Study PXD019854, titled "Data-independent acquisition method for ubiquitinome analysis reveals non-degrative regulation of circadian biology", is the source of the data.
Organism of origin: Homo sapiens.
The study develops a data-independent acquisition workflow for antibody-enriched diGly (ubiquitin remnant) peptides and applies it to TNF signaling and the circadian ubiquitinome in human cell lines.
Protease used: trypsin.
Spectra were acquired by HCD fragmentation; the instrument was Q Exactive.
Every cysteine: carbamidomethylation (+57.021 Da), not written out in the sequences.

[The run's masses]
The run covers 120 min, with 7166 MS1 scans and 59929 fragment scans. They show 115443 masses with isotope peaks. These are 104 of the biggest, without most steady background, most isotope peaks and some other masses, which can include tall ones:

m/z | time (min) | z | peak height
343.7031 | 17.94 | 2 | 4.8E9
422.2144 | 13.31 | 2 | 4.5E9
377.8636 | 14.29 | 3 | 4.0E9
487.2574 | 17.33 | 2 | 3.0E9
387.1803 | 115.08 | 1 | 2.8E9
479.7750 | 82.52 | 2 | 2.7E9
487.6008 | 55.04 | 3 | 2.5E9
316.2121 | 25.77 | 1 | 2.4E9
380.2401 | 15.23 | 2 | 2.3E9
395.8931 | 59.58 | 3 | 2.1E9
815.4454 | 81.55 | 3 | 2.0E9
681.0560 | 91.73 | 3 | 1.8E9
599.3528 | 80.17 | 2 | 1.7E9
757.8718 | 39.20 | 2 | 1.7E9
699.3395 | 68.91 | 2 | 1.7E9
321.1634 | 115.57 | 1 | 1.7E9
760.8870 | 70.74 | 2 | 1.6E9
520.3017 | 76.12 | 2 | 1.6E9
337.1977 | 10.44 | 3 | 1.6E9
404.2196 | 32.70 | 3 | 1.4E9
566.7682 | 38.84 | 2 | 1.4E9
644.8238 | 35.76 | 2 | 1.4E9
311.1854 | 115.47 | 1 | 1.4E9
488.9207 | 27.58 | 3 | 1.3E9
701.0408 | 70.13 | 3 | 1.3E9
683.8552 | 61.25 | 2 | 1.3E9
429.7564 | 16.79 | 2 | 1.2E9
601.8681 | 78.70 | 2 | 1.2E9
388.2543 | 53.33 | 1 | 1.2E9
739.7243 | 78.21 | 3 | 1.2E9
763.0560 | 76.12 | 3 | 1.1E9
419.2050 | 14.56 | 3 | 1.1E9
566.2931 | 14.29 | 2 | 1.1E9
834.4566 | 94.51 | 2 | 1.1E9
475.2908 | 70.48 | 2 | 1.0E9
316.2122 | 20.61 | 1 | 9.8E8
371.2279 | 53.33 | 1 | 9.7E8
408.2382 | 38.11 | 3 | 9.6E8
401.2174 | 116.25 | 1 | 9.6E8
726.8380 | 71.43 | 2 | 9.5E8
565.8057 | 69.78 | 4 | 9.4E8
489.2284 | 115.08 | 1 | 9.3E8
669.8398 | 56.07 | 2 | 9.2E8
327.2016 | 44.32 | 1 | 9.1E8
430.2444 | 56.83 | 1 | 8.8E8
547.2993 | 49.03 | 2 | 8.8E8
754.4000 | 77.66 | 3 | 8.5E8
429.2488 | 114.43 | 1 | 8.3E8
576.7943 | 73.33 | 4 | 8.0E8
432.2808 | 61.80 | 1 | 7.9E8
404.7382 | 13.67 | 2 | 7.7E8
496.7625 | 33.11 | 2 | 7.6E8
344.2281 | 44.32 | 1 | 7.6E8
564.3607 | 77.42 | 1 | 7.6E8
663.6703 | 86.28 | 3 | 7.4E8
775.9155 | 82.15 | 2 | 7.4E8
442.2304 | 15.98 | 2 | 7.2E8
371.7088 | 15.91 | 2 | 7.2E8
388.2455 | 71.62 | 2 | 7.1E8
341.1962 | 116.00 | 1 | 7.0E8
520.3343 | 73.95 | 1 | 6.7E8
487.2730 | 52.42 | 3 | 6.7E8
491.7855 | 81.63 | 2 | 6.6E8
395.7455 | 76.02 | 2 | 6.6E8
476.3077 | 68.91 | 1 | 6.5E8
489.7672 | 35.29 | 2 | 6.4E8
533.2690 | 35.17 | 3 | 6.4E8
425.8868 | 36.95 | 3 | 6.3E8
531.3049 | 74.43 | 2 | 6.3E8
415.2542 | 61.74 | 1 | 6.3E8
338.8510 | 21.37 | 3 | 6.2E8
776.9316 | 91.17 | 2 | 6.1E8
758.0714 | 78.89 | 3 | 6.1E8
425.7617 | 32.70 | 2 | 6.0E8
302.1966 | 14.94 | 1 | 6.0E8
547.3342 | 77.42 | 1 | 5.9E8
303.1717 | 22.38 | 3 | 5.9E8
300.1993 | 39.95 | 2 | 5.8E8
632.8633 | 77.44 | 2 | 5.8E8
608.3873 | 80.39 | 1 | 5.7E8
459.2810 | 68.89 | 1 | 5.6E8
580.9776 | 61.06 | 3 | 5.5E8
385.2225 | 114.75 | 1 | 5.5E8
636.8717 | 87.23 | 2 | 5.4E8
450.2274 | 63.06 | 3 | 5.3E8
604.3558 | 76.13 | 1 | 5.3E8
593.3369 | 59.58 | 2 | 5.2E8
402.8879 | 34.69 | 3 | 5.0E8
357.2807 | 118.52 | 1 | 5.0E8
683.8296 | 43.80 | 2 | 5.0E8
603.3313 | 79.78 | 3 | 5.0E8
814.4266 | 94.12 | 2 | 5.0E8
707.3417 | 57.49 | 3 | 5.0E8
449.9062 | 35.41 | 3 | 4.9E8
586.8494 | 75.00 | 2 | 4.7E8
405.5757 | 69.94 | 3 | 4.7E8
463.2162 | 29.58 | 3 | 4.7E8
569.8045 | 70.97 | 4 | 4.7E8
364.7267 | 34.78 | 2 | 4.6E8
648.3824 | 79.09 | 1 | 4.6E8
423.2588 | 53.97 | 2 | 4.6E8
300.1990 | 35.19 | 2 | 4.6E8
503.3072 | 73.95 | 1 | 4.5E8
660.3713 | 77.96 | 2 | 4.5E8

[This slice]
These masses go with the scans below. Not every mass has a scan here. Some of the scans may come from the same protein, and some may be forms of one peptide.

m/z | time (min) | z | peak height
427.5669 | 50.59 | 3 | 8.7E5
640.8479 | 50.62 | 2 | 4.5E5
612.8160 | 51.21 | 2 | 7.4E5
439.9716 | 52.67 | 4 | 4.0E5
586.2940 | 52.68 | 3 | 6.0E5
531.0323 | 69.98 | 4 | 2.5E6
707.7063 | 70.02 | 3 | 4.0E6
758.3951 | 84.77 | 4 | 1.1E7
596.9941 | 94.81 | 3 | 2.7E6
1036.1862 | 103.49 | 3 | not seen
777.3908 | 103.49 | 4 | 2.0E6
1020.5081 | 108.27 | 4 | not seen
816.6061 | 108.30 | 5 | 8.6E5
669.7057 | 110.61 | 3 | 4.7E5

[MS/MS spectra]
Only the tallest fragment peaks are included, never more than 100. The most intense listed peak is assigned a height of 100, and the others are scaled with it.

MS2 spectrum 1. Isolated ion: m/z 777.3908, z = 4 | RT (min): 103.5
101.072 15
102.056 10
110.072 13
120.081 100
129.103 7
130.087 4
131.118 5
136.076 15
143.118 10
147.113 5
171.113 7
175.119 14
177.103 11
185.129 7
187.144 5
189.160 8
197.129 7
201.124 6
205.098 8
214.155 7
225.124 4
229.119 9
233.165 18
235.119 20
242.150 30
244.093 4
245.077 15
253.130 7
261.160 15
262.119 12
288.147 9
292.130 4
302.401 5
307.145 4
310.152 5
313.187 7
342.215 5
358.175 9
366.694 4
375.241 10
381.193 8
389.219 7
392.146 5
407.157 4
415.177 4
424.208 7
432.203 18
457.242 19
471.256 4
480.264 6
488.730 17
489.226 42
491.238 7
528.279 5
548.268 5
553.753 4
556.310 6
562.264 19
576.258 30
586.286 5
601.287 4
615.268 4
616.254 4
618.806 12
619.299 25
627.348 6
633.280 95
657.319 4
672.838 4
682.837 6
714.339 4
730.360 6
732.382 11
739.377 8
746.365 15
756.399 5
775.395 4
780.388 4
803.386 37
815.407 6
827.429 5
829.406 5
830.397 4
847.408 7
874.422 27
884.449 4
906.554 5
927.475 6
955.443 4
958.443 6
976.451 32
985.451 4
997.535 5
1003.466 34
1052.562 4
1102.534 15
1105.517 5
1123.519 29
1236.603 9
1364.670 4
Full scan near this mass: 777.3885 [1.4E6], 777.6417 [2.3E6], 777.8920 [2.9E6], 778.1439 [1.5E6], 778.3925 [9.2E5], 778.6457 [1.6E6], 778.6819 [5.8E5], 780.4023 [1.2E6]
Candidate: HPAGQQLDEFLQLAVDK(+114.04)VEAGLGSGPCR [high, 99%]
Fragment matches: 175.12 is y1 | 432.20 is y3 | 489.23 is y4 | 576.26 is y5 | 633.28 is y6 | 746.37 is y7 | 803.39 is y8 | 874.42 is y9 | 1003.47 is y10 | 1102.53 is y11 | 672.84 is y12++ | 730.36 is y13++ | 815.41 is y15++ | 235.12 is b2 | 491.24 is b5 | 619.30 is b6 | 310.15 is b6++ | 732.38 is b7 | 366.69 is b7++ | 847.41 is b8 | 424.21 is b8++ | 976.45 is b9 | 488.73 is b9++ | 1123.52 is b10 | 562.26 is b10++ | 1236.60 is b11 | 618.81 is b11++ | 1364.67 is b12 | 682.84 is b12++ | 739.38 is b13++ | 415.18 is y3-NH3 | 615.27 is y6-H2O | 616.25 is y6-NH3 | 985.45 is y10-H2O | 288.15 is b3-H2O | 601.29 is b6-H2O | 829.41 is b8-H2O | 958.44 is b9-H2O | 1105.52 is b10-H2O | 553.75 is b10-NH3++ | 143.12 is int AV-CO | 171.11 is int AV | 185.13 is int LA | 201.12 is int LD-CO | 214.16 is int QL-CO | 229.12 is int LD | 233.17 is int FL-CO | 242.15 is int QL | 245.08 is int DE | 261.16 is int FL | 313.19 is int QLA | 342.22 is int K(+114.04)V | 358.18 is int DK(+114.04) | 389.22 is int FLQ | 392.15 is int DEF | 457.24 is int VDK(+114.04) | 471.26 is int K(+114.04)VE | 528.28 is int AVDK(+114.04) | 556.31 is int VDK(+114.04)V | 586.29 is int DK(+114.04)VE | 101.07 is immonium Q | 102.06 is immonium E | 110.07 is immonium H | 120.08 is immonium F

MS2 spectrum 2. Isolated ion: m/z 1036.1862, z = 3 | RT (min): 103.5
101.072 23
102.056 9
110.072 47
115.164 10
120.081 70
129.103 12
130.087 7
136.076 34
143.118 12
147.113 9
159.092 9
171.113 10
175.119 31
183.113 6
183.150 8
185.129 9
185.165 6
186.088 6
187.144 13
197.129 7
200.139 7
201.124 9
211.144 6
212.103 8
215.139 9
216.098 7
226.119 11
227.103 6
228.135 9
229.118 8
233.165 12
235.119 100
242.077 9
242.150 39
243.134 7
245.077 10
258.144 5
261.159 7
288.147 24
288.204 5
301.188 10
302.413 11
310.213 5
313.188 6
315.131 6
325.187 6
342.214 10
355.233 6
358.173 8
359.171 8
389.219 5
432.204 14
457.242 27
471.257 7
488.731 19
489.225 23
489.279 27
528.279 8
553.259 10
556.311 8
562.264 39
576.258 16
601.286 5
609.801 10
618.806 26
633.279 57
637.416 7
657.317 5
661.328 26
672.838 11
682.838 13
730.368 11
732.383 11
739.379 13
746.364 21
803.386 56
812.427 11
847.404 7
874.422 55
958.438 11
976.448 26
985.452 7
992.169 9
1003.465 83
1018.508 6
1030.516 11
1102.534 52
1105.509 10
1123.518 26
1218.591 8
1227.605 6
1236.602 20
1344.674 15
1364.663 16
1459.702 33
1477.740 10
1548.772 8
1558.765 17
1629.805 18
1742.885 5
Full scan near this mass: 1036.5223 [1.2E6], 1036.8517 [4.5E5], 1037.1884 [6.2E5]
The same neutral mass as scan 1, at another charge and at about the same time. The peaks in common include that scan's y5, y6, y7, y8, y9, y10, y11 and y12++.
Candidate: HPAGQQLDEFLQLAVDK(+114.04)VEAGLGSGPCR [high, 99%]
Fragment matches: 175.12 is y1 | 432.20 is y3 | 489.23 is y4 | 576.26 is y5 | 633.28 is y6 | 746.36 is y7 | 803.39 is y8 | 874.42 is y9 | 1003.47 is y10 | 1102.53 is y11 | 1344.67 is y12 | 672.84 is y12++ | 1459.70 is y13 | 1558.77 is y14 | 1629.81 is y15 | 1742.89 is y16 | 235.12 is b2 | 732.38 is b7 | 847.40 is b8 | 976.45 is b9 | 488.73 is b9++ | 1123.52 is b10 | 562.26 is b10++ | 1236.60 is b11 | 618.81 is b11++ | 1364.66 is b12 | 682.84 is b12++ | 1477.74 is b13 | 739.38 is b13++ | 1548.77 is b14 | 985.45 is y10-H2O | 288.15 is b3-H2O | 601.29 is b6-H2O | 958.44 is b9-H2O | 1105.51 is b10-H2O | 553.26 is b10-H2O++ | 1218.59 is b11-H2O | 609.80 is b11-H2O++ | 730.37 is b13-H2O++ | 1030.52 is parent-NH3+++ | 143.12 is int AV-CO | 171.11 is int AV | 185.13 is int LA | 186.09 is int GQ | 201.12 is int LD-CO | 226.12 is int PAG | 228.14 is int GLG | 229.12 is int LD | 233.17 is int FL-CO | 242.15 is int QL | 245.08 is int DE | 258.14 is int LGS | 261.16 is int FL | 313.19 is int QLA | 342.21 is int K(+114.04)V | 355.23 is int LQL | 358.17 is int DK(+114.04) | 389.22 is int FLQ | 457.24 is int VDK(+114.04) | 471.26 is int K(+114.04)VE | 528.28 is int AVDK(+114.04) | 556.31 is int VDK(+114.04)V | 101.07 is immonium Q | 102.06 is immonium E | 110.07 is immonium H | 120.08 is immonium F

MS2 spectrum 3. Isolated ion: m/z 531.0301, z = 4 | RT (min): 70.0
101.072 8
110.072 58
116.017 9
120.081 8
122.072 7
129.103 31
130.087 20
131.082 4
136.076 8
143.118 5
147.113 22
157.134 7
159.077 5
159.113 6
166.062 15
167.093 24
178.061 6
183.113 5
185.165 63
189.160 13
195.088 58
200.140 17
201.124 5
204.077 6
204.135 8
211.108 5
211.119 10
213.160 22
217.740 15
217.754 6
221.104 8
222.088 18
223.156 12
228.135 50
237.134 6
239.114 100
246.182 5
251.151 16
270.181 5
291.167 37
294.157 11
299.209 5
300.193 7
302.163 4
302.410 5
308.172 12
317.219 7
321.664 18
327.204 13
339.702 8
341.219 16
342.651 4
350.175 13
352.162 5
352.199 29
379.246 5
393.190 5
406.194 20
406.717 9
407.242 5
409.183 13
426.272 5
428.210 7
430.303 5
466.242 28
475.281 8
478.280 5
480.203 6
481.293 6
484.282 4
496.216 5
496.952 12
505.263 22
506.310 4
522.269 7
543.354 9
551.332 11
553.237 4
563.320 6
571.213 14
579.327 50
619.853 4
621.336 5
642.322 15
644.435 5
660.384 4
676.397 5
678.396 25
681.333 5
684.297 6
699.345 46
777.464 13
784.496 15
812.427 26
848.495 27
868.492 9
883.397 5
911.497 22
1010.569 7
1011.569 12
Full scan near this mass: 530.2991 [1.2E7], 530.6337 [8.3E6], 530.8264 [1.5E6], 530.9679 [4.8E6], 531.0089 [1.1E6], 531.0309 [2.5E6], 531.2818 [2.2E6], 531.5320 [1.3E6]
Candidate: HLCCLQALSAVSTHPSIVK [fairly high, 90%]
Fragment matches: 147.11 is y1 | 246.18 is y2 | 543.35 is y5 | 868.49 is y8 | 484.28 is y9++ | 563.32 is y11++ | 619.85 is y12++ | 251.15 is b2 | 571.21 is b4 | 684.30 is b5 | 342.65 is b5++ | 883.40 is b7 | 129.10 is y1-H2O | 130.09 is y1-NH3 | 475.28 is y9-H2O++ | 223.16 is a2 | 101.07 is immonium Q | 110.07 is immonium H

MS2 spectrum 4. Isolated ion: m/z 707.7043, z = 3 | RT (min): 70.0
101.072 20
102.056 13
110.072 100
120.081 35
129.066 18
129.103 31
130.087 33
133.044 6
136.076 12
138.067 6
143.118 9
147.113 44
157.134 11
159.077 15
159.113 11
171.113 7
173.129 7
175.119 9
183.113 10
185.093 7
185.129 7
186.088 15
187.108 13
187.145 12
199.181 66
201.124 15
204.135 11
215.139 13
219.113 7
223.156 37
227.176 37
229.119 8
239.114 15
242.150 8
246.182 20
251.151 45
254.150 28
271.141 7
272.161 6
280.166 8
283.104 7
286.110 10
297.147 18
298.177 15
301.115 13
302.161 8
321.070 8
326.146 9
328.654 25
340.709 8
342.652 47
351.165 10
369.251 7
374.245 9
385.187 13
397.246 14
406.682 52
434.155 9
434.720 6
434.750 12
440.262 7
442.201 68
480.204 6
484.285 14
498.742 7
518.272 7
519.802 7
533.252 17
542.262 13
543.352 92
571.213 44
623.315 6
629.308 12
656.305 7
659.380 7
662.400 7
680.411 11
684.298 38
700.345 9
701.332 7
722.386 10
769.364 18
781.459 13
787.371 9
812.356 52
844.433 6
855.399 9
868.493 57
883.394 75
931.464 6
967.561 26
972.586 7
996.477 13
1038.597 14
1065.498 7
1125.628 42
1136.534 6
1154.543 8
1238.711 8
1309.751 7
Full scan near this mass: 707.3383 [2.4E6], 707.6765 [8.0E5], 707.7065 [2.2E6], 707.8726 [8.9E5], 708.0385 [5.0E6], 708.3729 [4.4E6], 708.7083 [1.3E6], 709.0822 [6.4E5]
The same neutral mass as scan 3, in a different charge state and at about the same time. Shared peaks include that scan's b5, b5++, b7, y1, y2, y5, y8 and y9++.
Candidate: HLCCLQALSAVSTHPSIVK [high, 99%]
Fragment matches: 147.11 is y1 | 246.18 is y2 | 543.35 is y5 | 680.41 is y6 | 340.71 is y6++ | 781.46 is y7 | 868.49 is y8 | 434.75 is y8++ | 967.56 is y9 | 484.29 is y9++ | 1038.60 is y10 | 519.80 is y10++ | 1125.63 is y11 | 1238.71 is y12 | 1309.75 is y13 | 251.15 is b2 | 571.21 is b4 | 286.11 is b4++ | 684.30 is b5 | 342.65 is b5++ | 812.36 is b6 | 406.68 is b6++ | 883.39 is b7 | 442.20 is b7++ | 996.48 is b8 | 498.74 is b8++ | 542.26 is b9++ | 1154.54 is b10 | 129.10 is y1-H2O | 130.09 is y1-NH3 | 215.14 is y4-NH3++ | 662.40 is y6-H2O | 1065.50 is b9-H2O | 533.25 is b9-H2O++ | 1136.53 is b10-H2O | 223.16 is a2 | 656.31 is a5 | 855.40 is a7 | 143.12 is int AV-CO | 157.13 is int AL-CO | 159.08 is int SA | 159.11 is int VS-CO | 171.11 is int AV | 173.13 is int LS-CO | 183.11 is int LS-H2O | 185.09 is int PS | 185.13 is int AL | 187.11 is int VS | 201.12 is int LS | 242.15 is int LQ | 254.15 is int ALS-H2O | 272.16 is int ALS | 280.17 is int PSI-H2O | 298.18 is int PSI | 321.07 is int CC | 326.15 is int STH | 397.25 is int PSIV | 434.16 is int LCC | 101.07 is immonium Q | 110.07 is immonium H | 133.04 is immonium C(cam)
Another precursor seems to contribute: HTFSGVASVESSSGEAFHVGK (3+), giving 204.14 is y2 | 239.11 is b2 | 440.26 is y4 | 629.31 is b6 | 700.35 is b7 | 787.37 is b8 | 844.43 is y8 | 931.46 is y9

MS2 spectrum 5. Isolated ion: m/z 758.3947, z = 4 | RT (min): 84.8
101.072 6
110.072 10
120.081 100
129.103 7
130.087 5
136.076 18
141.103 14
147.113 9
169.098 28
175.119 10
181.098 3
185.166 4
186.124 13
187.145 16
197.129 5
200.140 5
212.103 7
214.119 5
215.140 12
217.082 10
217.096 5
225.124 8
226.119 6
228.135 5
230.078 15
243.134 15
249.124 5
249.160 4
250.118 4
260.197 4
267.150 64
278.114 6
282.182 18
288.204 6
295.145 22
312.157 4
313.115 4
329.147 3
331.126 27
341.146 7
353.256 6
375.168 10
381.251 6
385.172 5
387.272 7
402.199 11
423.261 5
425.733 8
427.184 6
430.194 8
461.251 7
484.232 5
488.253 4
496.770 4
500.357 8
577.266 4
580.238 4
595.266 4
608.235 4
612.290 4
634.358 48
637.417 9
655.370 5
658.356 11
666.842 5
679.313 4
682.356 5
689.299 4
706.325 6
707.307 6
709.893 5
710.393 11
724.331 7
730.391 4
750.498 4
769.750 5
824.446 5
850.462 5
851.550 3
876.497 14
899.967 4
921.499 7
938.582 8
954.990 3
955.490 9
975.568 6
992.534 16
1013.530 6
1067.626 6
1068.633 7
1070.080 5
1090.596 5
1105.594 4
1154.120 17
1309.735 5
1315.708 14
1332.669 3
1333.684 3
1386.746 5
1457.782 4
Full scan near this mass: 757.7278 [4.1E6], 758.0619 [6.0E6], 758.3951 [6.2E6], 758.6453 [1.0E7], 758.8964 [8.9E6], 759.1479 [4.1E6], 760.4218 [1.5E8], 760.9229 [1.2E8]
Candidate: FFTDNVPALVQGFHAAPQDVK(+114.04)PNYLK [high, 99%]
Fragment matches: 147.11 is y1 | 260.20 is y2 | 423.26 is y3 | 634.36 is y5 | 876.50 is y6 | 975.57 is y7 | 1090.60 is y8 | 1315.71 is y10 | 658.36 is y10++ | 1386.75 is y11 | 1457.78 is y12 | 899.97 is y15++ | 1013.53 is y17++ | 1070.08 is y18++ | 1105.59 is y19++ | 1154.12 is y20++ | 769.75 is y20+++ | 295.15 is b2 | 724.33 is b6 | 129.10 is y1-H2O | 130.09 is y1-NH3 | 954.99 is y16-H2O++ | 955.49 is y16-NH3++ | 608.24 is b5-NH3 | 706.33 is b6-H2O | 707.31 is b6-NH3 | 267.15 is a2 | 141.10 is int PA-CO | 169.10 is int PA | 186.12 is int NV-CO | 197.13 is int VP | 200.14 is int VQ-CO | 212.10 is int PN | 214.12 is int NV | 217.08 is int TD | 226.12 is int PQ | 228.14 is int VQ | 230.08 is int DN | 249.12 is int FT | 250.12 is int NY-CO | 278.11 is int NY | 282.18 is int PAL | 313.12 is int TDN-H2O | 329.15 is int DNV | 331.13 is int TDN | 341.15 is int PQD | 375.17 is int PNY | 381.25 is int VPAL | 430.19 is int TDNV | 488.25 is int PNYL | 682.36 is int PQDVK(+114.04) | 101.07 is immonium Q | 110.07 is immonium H | 120.08 is immonium F | 136.08 is immonium Y

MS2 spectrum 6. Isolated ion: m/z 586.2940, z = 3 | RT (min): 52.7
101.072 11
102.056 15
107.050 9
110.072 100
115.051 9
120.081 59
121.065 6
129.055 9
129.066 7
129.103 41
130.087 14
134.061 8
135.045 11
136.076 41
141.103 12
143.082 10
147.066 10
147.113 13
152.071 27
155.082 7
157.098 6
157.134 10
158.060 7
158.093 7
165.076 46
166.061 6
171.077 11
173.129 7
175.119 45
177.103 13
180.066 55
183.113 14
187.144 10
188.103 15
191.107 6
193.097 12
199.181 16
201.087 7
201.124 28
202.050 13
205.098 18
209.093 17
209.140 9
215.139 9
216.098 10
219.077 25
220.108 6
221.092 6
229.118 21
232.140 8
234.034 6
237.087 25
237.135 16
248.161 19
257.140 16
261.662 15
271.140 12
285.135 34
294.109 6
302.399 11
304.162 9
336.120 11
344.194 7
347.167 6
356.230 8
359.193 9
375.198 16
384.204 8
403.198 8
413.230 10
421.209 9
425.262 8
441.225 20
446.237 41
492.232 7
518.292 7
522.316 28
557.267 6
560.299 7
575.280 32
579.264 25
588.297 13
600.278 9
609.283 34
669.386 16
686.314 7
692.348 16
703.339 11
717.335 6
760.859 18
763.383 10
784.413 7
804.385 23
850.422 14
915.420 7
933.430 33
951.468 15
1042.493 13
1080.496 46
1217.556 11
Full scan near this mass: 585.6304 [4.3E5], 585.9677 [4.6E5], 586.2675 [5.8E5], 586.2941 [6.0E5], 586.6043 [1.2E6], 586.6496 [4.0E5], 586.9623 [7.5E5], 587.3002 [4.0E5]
Candidate: NTGSK(+114.04)IEEDFPHIR [high, 99%]
Fragment matches: 175.12 is y1 | 425.26 is y3 | 522.32 is y4 | 261.66 is y4++ | 669.39 is y5 | 784.41 is y6 | 1042.49 is y8 | 216.10 is b2 | 158.09 is y1-NH3 | 1217.56 is b10-H2O | 609.28 is b10-H2O++ | 188.10 is a2 | 102.06 is immonium E | 110.07 is immonium H | 120.08 is immonium F

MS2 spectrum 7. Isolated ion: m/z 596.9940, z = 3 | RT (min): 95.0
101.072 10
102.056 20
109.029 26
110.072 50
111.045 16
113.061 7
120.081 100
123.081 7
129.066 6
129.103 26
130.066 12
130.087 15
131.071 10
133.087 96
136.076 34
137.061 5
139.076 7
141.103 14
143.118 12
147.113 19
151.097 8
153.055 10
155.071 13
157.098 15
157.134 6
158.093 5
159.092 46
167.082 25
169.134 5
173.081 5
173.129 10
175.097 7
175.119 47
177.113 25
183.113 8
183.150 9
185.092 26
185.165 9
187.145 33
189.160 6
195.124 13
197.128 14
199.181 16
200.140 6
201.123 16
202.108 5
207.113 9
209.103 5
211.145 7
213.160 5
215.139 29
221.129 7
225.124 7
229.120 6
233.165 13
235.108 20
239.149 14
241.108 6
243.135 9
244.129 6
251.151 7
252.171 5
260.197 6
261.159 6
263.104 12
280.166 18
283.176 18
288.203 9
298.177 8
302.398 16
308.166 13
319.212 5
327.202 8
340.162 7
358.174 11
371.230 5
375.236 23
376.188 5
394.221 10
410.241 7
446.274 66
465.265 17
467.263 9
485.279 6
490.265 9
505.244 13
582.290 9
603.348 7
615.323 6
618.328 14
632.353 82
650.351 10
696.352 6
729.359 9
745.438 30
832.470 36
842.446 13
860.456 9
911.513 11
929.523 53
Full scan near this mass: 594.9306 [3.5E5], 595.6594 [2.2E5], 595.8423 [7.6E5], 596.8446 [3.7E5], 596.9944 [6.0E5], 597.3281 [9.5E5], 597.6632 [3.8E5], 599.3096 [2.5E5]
Candidate: ELK(+114.04)DFLPSLWASIR [high, 99%]
Fragment matches: 175.12 is y1 | 288.20 is y2 | 375.24 is y3 | 446.27 is y4 | 632.35 is y5 | 745.44 is y6 | 832.47 is y7 | 929.52 is y8 | 465.27 is y8++ | 243.14 is b2 | 860.46 is b6 | 158.09 is y1-NH3 | 615.32 is y5-NH3 | 308.17 is y5-NH3++ | 911.51 is y8-H2O | 225.12 is b2-H2O | 467.26 is b3-H2O | 582.29 is b4-H2O | 729.36 is b5-H2O | 842.45 is b6-H2O | 102.06 is a1 | 215.14 is a2 | 157.10 is int PS-CO | 167.08 is int PS-H2O | 173.13 is int SL-CO | 183.11 is int SL-H2O | 183.15 is int LP-CO | 185.09 is int PS | 201.12 is int SL | 211.15 is int LP | 233.17 is int FL-CO | 235.11 is int DF-CO | 261.16 is int FL | 263.10 is int DF | 280.17 is int LPS-H2O | 298.18 is int LPS | 358.17 is int K(+114.04)D | 376.19 is int DFL | 505.24 is int K(+114.04)DF | 618.33 is int LK(+114.04)DF | 120.08 is immonium F | 159.09 is immonium W

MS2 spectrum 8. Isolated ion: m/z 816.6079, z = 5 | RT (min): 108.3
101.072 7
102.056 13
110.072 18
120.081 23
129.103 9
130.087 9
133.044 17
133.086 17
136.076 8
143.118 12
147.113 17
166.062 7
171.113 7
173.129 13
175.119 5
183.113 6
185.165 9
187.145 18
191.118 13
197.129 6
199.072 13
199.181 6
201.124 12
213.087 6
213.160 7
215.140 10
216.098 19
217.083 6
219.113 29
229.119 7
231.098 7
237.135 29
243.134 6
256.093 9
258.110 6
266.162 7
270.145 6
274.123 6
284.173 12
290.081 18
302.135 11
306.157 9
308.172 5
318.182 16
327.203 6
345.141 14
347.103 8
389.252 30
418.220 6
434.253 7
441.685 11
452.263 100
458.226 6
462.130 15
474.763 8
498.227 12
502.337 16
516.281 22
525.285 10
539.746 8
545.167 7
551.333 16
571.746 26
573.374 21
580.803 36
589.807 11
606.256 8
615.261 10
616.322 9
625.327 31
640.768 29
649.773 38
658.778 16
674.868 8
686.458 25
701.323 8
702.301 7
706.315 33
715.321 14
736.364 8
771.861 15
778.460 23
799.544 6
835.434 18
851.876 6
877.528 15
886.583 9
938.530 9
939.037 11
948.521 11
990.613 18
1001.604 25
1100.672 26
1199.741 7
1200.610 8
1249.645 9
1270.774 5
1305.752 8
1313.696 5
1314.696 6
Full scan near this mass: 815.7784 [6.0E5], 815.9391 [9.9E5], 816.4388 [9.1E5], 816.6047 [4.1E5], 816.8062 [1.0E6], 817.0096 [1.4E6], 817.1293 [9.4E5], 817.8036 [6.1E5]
Candidate: VHMHM(+31.99)VDLM(+15.99)SSIICEGDTVSQELLDTVLVNLVPAHK [low, 55%]; alternatively VHM(+31.99)HMVDLM(+15.99)SSIICEGDTVSQELLDTVLVNLVPAHK [very low, 30%]; alternatively something else [very low, 15%]
Fragment matches, assuming the first: 147.11 is y1 | 284.17 is y2 | 452.26 is y4 | 551.33 is y5 | 778.46 is y7 | 877.53 is y8 | 990.61 is y9 | 1305.75 is y12 | 938.53 is y17++ | 237.14 is b2 | 441.69 is b7++ | 498.23 is b8++ | 571.75 is b9++ | 615.26 is b10++ | 658.78 is b11++ | 715.32 is b12++ | 771.86 is b13++ | 851.88 is b14++ | 702.30 is b18+++ | 129.10 is y1-H2O | 130.09 is y1-NH3 | 266.16 is y2-H2O | 434.25 is y4-H2O | 606.26 is b10-H2O++ | 649.77 is b11-H2O++ | 706.32 is b12-H2O++ | 306.16 is int PAH | 327.20 is int LVN | 345.14 is int SQE | 347.10 is int CEG | 458.23 is int SQEL | 462.13 is int CEGD | 101.07 is immonium Q | 102.06 is immonium E | 110.07 is immonium H | 133.04 is immonium C(cam) | 939.04 is y17++ M+1

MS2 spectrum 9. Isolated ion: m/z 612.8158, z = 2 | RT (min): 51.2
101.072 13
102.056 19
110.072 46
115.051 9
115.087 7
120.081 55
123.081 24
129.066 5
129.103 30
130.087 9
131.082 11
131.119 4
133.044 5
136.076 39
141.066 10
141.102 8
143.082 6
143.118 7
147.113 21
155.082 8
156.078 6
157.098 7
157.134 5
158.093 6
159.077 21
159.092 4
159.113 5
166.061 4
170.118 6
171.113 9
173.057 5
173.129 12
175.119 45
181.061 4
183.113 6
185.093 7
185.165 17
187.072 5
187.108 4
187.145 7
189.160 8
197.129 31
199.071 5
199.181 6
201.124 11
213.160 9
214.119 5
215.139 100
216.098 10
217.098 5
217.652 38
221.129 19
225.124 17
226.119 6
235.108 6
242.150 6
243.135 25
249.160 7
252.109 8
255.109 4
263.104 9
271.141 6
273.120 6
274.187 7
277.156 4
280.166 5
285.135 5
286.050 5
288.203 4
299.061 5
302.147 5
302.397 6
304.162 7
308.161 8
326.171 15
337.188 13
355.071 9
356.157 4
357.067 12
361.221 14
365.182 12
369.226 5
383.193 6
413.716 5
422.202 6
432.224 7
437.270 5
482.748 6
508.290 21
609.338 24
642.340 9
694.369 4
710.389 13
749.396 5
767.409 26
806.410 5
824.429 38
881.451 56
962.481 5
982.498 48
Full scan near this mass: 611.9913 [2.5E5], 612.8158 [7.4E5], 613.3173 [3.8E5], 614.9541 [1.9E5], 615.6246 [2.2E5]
Candidate: ELTGGGTTFSVR [high, 99%]
Fragment matches: 175.12 is y1 | 274.19 is y2 | 361.22 is y3 | 508.29 is y4 | 609.34 is y5 | 710.39 is y6 | 767.41 is y7 | 824.43 is y8 | 881.45 is y9 | 982.50 is y10 | 243.14 is b2 | 158.09 is y1-NH3 | 749.40 is y7-H2O | 432.22 is y9-H2O++ | 482.75 is y10-H2O++ | 225.12 is b2-H2O | 326.17 is b3-H2O | 383.19 is b4-H2O | 102.06 is a1 | 215.14 is a2 | 115.05 is int GG | 131.08 is int TG-CO | 141.07 is int TG-H2O | 159.08 is int TG | 159.11 is int SV-CO | 187.11 is int SV | 216.10 is int TGG | 217.10 is int FS-H2O | 235.11 is int FS | 273.12 is int TGGG | 120.08 is immonium F

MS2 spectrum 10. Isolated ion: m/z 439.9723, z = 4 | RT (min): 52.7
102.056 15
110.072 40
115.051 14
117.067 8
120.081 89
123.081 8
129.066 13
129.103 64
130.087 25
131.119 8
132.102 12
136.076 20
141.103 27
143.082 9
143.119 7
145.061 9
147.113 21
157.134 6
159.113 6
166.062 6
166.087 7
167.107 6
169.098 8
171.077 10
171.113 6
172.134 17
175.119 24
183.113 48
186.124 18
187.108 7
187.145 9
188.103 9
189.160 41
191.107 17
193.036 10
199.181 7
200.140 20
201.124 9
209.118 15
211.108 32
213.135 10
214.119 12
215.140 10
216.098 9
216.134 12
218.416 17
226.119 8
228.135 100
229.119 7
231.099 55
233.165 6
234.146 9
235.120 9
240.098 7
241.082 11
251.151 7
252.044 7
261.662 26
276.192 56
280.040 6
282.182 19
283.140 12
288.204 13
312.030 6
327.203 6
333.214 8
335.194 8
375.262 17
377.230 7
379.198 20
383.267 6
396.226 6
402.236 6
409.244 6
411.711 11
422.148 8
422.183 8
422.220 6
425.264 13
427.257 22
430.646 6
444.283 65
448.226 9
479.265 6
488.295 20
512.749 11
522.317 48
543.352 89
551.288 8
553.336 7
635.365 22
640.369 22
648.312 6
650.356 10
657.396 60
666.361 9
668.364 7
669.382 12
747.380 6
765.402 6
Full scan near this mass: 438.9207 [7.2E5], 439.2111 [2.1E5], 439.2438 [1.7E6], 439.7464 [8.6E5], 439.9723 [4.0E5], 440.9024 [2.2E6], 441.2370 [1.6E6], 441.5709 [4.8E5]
Same neutral mass as scan 6, at another charge and at about the same time. Shared peaks include that scan's b2, y1, y3, y4, y4++ and y5.
Candidate: NTGSK(+114.04)IEEDFPHIR [fairly high, 90%]
Fragment matches: 175.12 is y1 | 288.20 is y2 | 425.26 is y3 | 213.14 is y3++ | 522.32 is y4 | 261.66 is y4++ | 669.38 is y5 | 335.19 is y5++ | 216.10 is b2 | 448.23 is y7-H2O++ | 512.75 is y8-H2O++ | 188.10 is a2 | 102.06 is immonium E | 110.07 is immonium H | 120.08 is immonium F

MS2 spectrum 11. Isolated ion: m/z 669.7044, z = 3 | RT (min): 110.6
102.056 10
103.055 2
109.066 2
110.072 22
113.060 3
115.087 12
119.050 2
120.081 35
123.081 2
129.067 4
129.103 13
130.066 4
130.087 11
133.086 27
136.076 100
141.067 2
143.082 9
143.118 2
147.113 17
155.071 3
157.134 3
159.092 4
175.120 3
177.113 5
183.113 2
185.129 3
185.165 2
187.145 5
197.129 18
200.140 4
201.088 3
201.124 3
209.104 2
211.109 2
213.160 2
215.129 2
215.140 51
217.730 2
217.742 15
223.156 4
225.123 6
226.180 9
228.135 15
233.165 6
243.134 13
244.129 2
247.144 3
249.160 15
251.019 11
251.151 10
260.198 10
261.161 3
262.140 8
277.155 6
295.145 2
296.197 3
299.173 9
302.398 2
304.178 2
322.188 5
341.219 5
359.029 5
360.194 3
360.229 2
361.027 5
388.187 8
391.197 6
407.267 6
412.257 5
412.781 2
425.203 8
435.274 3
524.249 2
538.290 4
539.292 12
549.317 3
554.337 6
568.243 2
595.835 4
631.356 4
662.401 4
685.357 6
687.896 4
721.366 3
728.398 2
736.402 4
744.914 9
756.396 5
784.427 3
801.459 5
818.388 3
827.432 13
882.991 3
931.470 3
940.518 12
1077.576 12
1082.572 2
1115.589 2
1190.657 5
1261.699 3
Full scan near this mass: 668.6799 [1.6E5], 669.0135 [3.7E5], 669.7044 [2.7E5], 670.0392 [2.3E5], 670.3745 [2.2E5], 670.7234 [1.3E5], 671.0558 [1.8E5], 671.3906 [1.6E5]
Candidate: ELYLNLALHLASDFFLK [high, 99%]
Fragment matches: 147.11 is y1 | 260.20 is y2 | 407.27 is y3 | 554.34 is y4 | 756.40 is y6 | 827.43 is y7 | 940.52 is y8 | 1077.58 is y9 | 539.29 is y9++ | 1190.66 is y10 | 595.84 is y10++ | 1261.70 is y11 | 631.36 is y11++ | 687.90 is y12++ | 744.91 is y13++ | 801.46 is y14++ | 882.99 is y15++ | 243.13 is b2 | 129.10 is y1-H2O | 130.09 is y1-NH3 | 736.40 is y13-NH3++ | 225.12 is b2-H2O | 388.19 is b3-H2O | 728.40 is b6-H2O | 102.06 is a1 | 215.14 is a2 | 157.13 is int LA-CO | 185.13 is int LA | 200.14 is int LN-CO | 223.16 is int LH-CO | 228.14 is int LN | 233.17 is int FL-CO | 249.16 is int LY-CO | 251.15 is int LH | 261.16 is int FL | 277.16 is int LY | 295.15 is int FF | 299.17 is int NLA | 322.19 is int ALH | 341.22 is int LNL | 391.20 is int YLN | 412.26 is int LNLA | 435.27 is int LALH | 110.07 is immonium H | 120.08 is immonium F | 136.08 is immonium Y
Another precursor seems to contribute: AAEQAHLWAELVFLYDK (3+), giving 143.08 is b2 | 262.14 is y2 | 425.20 is y3 | 538.29 is y4 | 685.36 is y5 | 721.37 is b7 | 784.43 is y6

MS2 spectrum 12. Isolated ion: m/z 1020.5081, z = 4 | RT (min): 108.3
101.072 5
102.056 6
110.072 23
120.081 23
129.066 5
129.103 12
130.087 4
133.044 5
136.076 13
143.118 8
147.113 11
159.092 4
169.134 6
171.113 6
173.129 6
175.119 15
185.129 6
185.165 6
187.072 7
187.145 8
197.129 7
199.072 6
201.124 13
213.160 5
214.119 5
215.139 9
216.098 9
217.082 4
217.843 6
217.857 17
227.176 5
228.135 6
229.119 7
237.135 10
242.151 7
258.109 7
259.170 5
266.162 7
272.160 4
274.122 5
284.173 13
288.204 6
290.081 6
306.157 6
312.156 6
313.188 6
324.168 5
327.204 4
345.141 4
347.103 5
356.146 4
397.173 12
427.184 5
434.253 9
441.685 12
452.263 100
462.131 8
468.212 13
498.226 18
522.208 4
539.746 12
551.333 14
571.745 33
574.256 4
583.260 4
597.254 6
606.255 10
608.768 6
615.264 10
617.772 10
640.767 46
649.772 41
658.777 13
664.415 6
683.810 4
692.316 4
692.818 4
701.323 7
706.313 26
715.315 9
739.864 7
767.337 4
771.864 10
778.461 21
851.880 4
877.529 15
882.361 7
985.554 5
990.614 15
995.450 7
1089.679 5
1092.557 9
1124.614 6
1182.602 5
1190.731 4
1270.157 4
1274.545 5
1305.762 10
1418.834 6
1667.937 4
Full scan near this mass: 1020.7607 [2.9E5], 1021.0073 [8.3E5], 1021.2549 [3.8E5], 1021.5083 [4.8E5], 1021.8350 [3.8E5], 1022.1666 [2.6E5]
Candidate: VHM(+31.99)HMVDLM(+15.99)SSIICEGDTVSQELLDTVLVNLVPAHK [low, 45%]; alternatively VHMHM(+31.99)VDLM(+15.99)SSIICEGDTVSQELLDTVLVNLVPAHK [low, 45%]
Fragment matches, assuming the first: 147.11 is y1 | 284.17 is y2 | 452.26 is y4 | 551.33 is y5 | 664.42 is y6 | 778.46 is y7 | 877.53 is y8 | 990.61 is y9 | 1089.68 is y10 | 1190.73 is y11 | 1305.76 is y12 | 1418.83 is y13 | 1124.61 is y21++ | 237.14 is b2 | 767.34 is b6 | 882.36 is b7 | 441.69 is b7++ | 995.45 is b8 | 498.23 is b8++ | 571.75 is b9++ | 615.26 is b10++ | 658.78 is b11++ | 715.32 is b12++ | 771.86 is b13++ | 851.88 is b14++ | 1274.55 is b22++ | 129.10 is y1-H2O | 130.09 is y1-NH3 | 266.16 is y2-H2O | 434.25 is y4-H2O | 606.26 is b10-H2O++ | 649.77 is b11-H2O++ | 706.31 is b12-H2O++ | 169.13 is int VP-CO | 173.13 is int SI-CO | 185.17 is int VL-CO | 187.07 is int EG | 197.13 is int VP | 199.07 is int DT-H2O | 201.12 is int SI | 213.16 is int VL | 214.12 is int VN | 216.10 is int SQ | 217.08 is int DT | 227.18 is int II | 228.14 is int NL | 229.12 is int DL | 258.11 is int QE | 274.12 is int IC | 290.08 is int CE | 306.16 is int PAH | 327.20 is int LVN | 345.14 is int SQE | 347.10 is int CEG | 462.13 is int CEGD | 101.07 is immonium Q | 102.06 is immonium E | 110.07 is immonium H | 133.04 is immonium C(cam)

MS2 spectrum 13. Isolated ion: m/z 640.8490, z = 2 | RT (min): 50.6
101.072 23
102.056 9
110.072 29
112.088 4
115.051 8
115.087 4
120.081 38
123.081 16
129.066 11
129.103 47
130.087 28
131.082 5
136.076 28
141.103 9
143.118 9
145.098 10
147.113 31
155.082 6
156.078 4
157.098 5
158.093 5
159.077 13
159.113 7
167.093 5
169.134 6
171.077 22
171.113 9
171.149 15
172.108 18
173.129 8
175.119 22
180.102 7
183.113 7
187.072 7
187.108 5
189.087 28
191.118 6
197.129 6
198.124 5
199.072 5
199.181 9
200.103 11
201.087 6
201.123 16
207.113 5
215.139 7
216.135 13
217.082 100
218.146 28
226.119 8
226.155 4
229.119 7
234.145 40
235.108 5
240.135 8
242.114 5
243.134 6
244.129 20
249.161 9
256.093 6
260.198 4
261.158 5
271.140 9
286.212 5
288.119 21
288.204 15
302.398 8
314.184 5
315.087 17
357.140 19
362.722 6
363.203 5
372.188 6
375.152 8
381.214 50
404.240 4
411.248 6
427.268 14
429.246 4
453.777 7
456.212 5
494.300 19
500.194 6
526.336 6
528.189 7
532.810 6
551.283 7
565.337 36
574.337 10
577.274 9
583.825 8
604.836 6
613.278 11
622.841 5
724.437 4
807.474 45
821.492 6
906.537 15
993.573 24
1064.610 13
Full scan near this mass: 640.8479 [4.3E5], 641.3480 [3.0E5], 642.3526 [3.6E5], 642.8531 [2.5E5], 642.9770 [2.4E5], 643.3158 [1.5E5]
Candidate: TDASVK(+114.04)AIFSK [high, 99%]
Fragment matches: 147.11 is y1 | 234.15 is y2 | 381.21 is y3 | 494.30 is y4 | 565.34 is y5 | 807.47 is y6 | 404.24 is y6++ | 906.54 is y7 | 453.78 is y7++ | 993.57 is y8 | 1064.61 is y9 | 532.81 is y9++ | 217.08 is b2 | 288.12 is b3 | 375.15 is b4 | 129.10 is y1-H2O | 130.09 is y1-NH3 | 216.14 is y2-H2O | 363.20 is y3-H2O | 199.07 is b2-H2O | 357.14 is b4-H2O | 456.21 is b5-H2O | 189.09 is a2 | 131.08 is int AS-CO | 159.08 is int AS | 159.11 is int SV-CO | 187.07 is int DA | 187.11 is int SV | 207.11 is int FS-CO | 235.11 is int FS | 314.18 is int K(+114.04)A | 427.27 is int K(+114.04)AI | 429.25 is int SVK(+114.04) | 526.34 is int VK(+114.04)AI | 574.34 is int K(+114.04)AIF | 120.08 is immonium F

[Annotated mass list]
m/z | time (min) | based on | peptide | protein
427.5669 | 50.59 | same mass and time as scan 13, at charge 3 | TDASVK(+114.04)AIFSK | PDS5B
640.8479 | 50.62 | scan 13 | TDASVK(+114.04)AIFSK | PDS5B
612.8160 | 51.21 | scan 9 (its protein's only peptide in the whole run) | ELTGGGTTFSVR | BRD1 (rests on one peptide)
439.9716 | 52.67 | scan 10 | NTGSK(+114.04)IEEDFPHIR | PDS5B
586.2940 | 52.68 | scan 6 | NTGSK(+114.04)IEEDFPHIR | PDS5B
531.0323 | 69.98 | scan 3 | HLCCLQALSAVSTHPSIVK | MMS19
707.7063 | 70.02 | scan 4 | HLCCLQALSAVSTHPSIVK | MMS19
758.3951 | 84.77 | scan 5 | FFTDNVPALVQGFHAAPQDVK(+114.04)PNYLK | MMS19
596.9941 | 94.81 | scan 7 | ELK(+114.04)DFLPSLWASIR | MMS19
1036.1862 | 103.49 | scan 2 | HPAGQQLDEFLQLAVDK(+114.04)VEAGLGSGPCR | MMS19
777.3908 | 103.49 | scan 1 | HPAGQQLDEFLQLAVDK(+114.04)VEAGLGSGPCR | MMS19
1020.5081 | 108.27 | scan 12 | VHM(+31.99)HMVDLM(+15.99)SSIICEGDTVSQELLDTVLVNLVPAHK (site uncertain) | PDS5B
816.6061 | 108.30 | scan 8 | VHMHM(+31.99)VDLM(+15.99)SSIICEGDTVSQELLDTVLVNLVPAHK (site uncertain) | PDS5B
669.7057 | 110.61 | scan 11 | ELYLNLALHLASDFFLK | PDS5B

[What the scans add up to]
- Scans 1, 2, 3, 4, 5 and 7: 4 peptides of MMS19 nucleotide excision repair protein homolog (MMS19, Q96T76). These scans cover residues 293-306, 552-570, 768-795 and 868-893 of its 1030 residues.
- Scans 6, 8, 10, 11, 12 and 13: 4 peptides of Sister chromatid cohesion protein PDS5 homolog B (PDS5B, Q9NTI5). These scans cover residues 54-70, 173-208, 518-528 and 694-707 of its 1447 residues.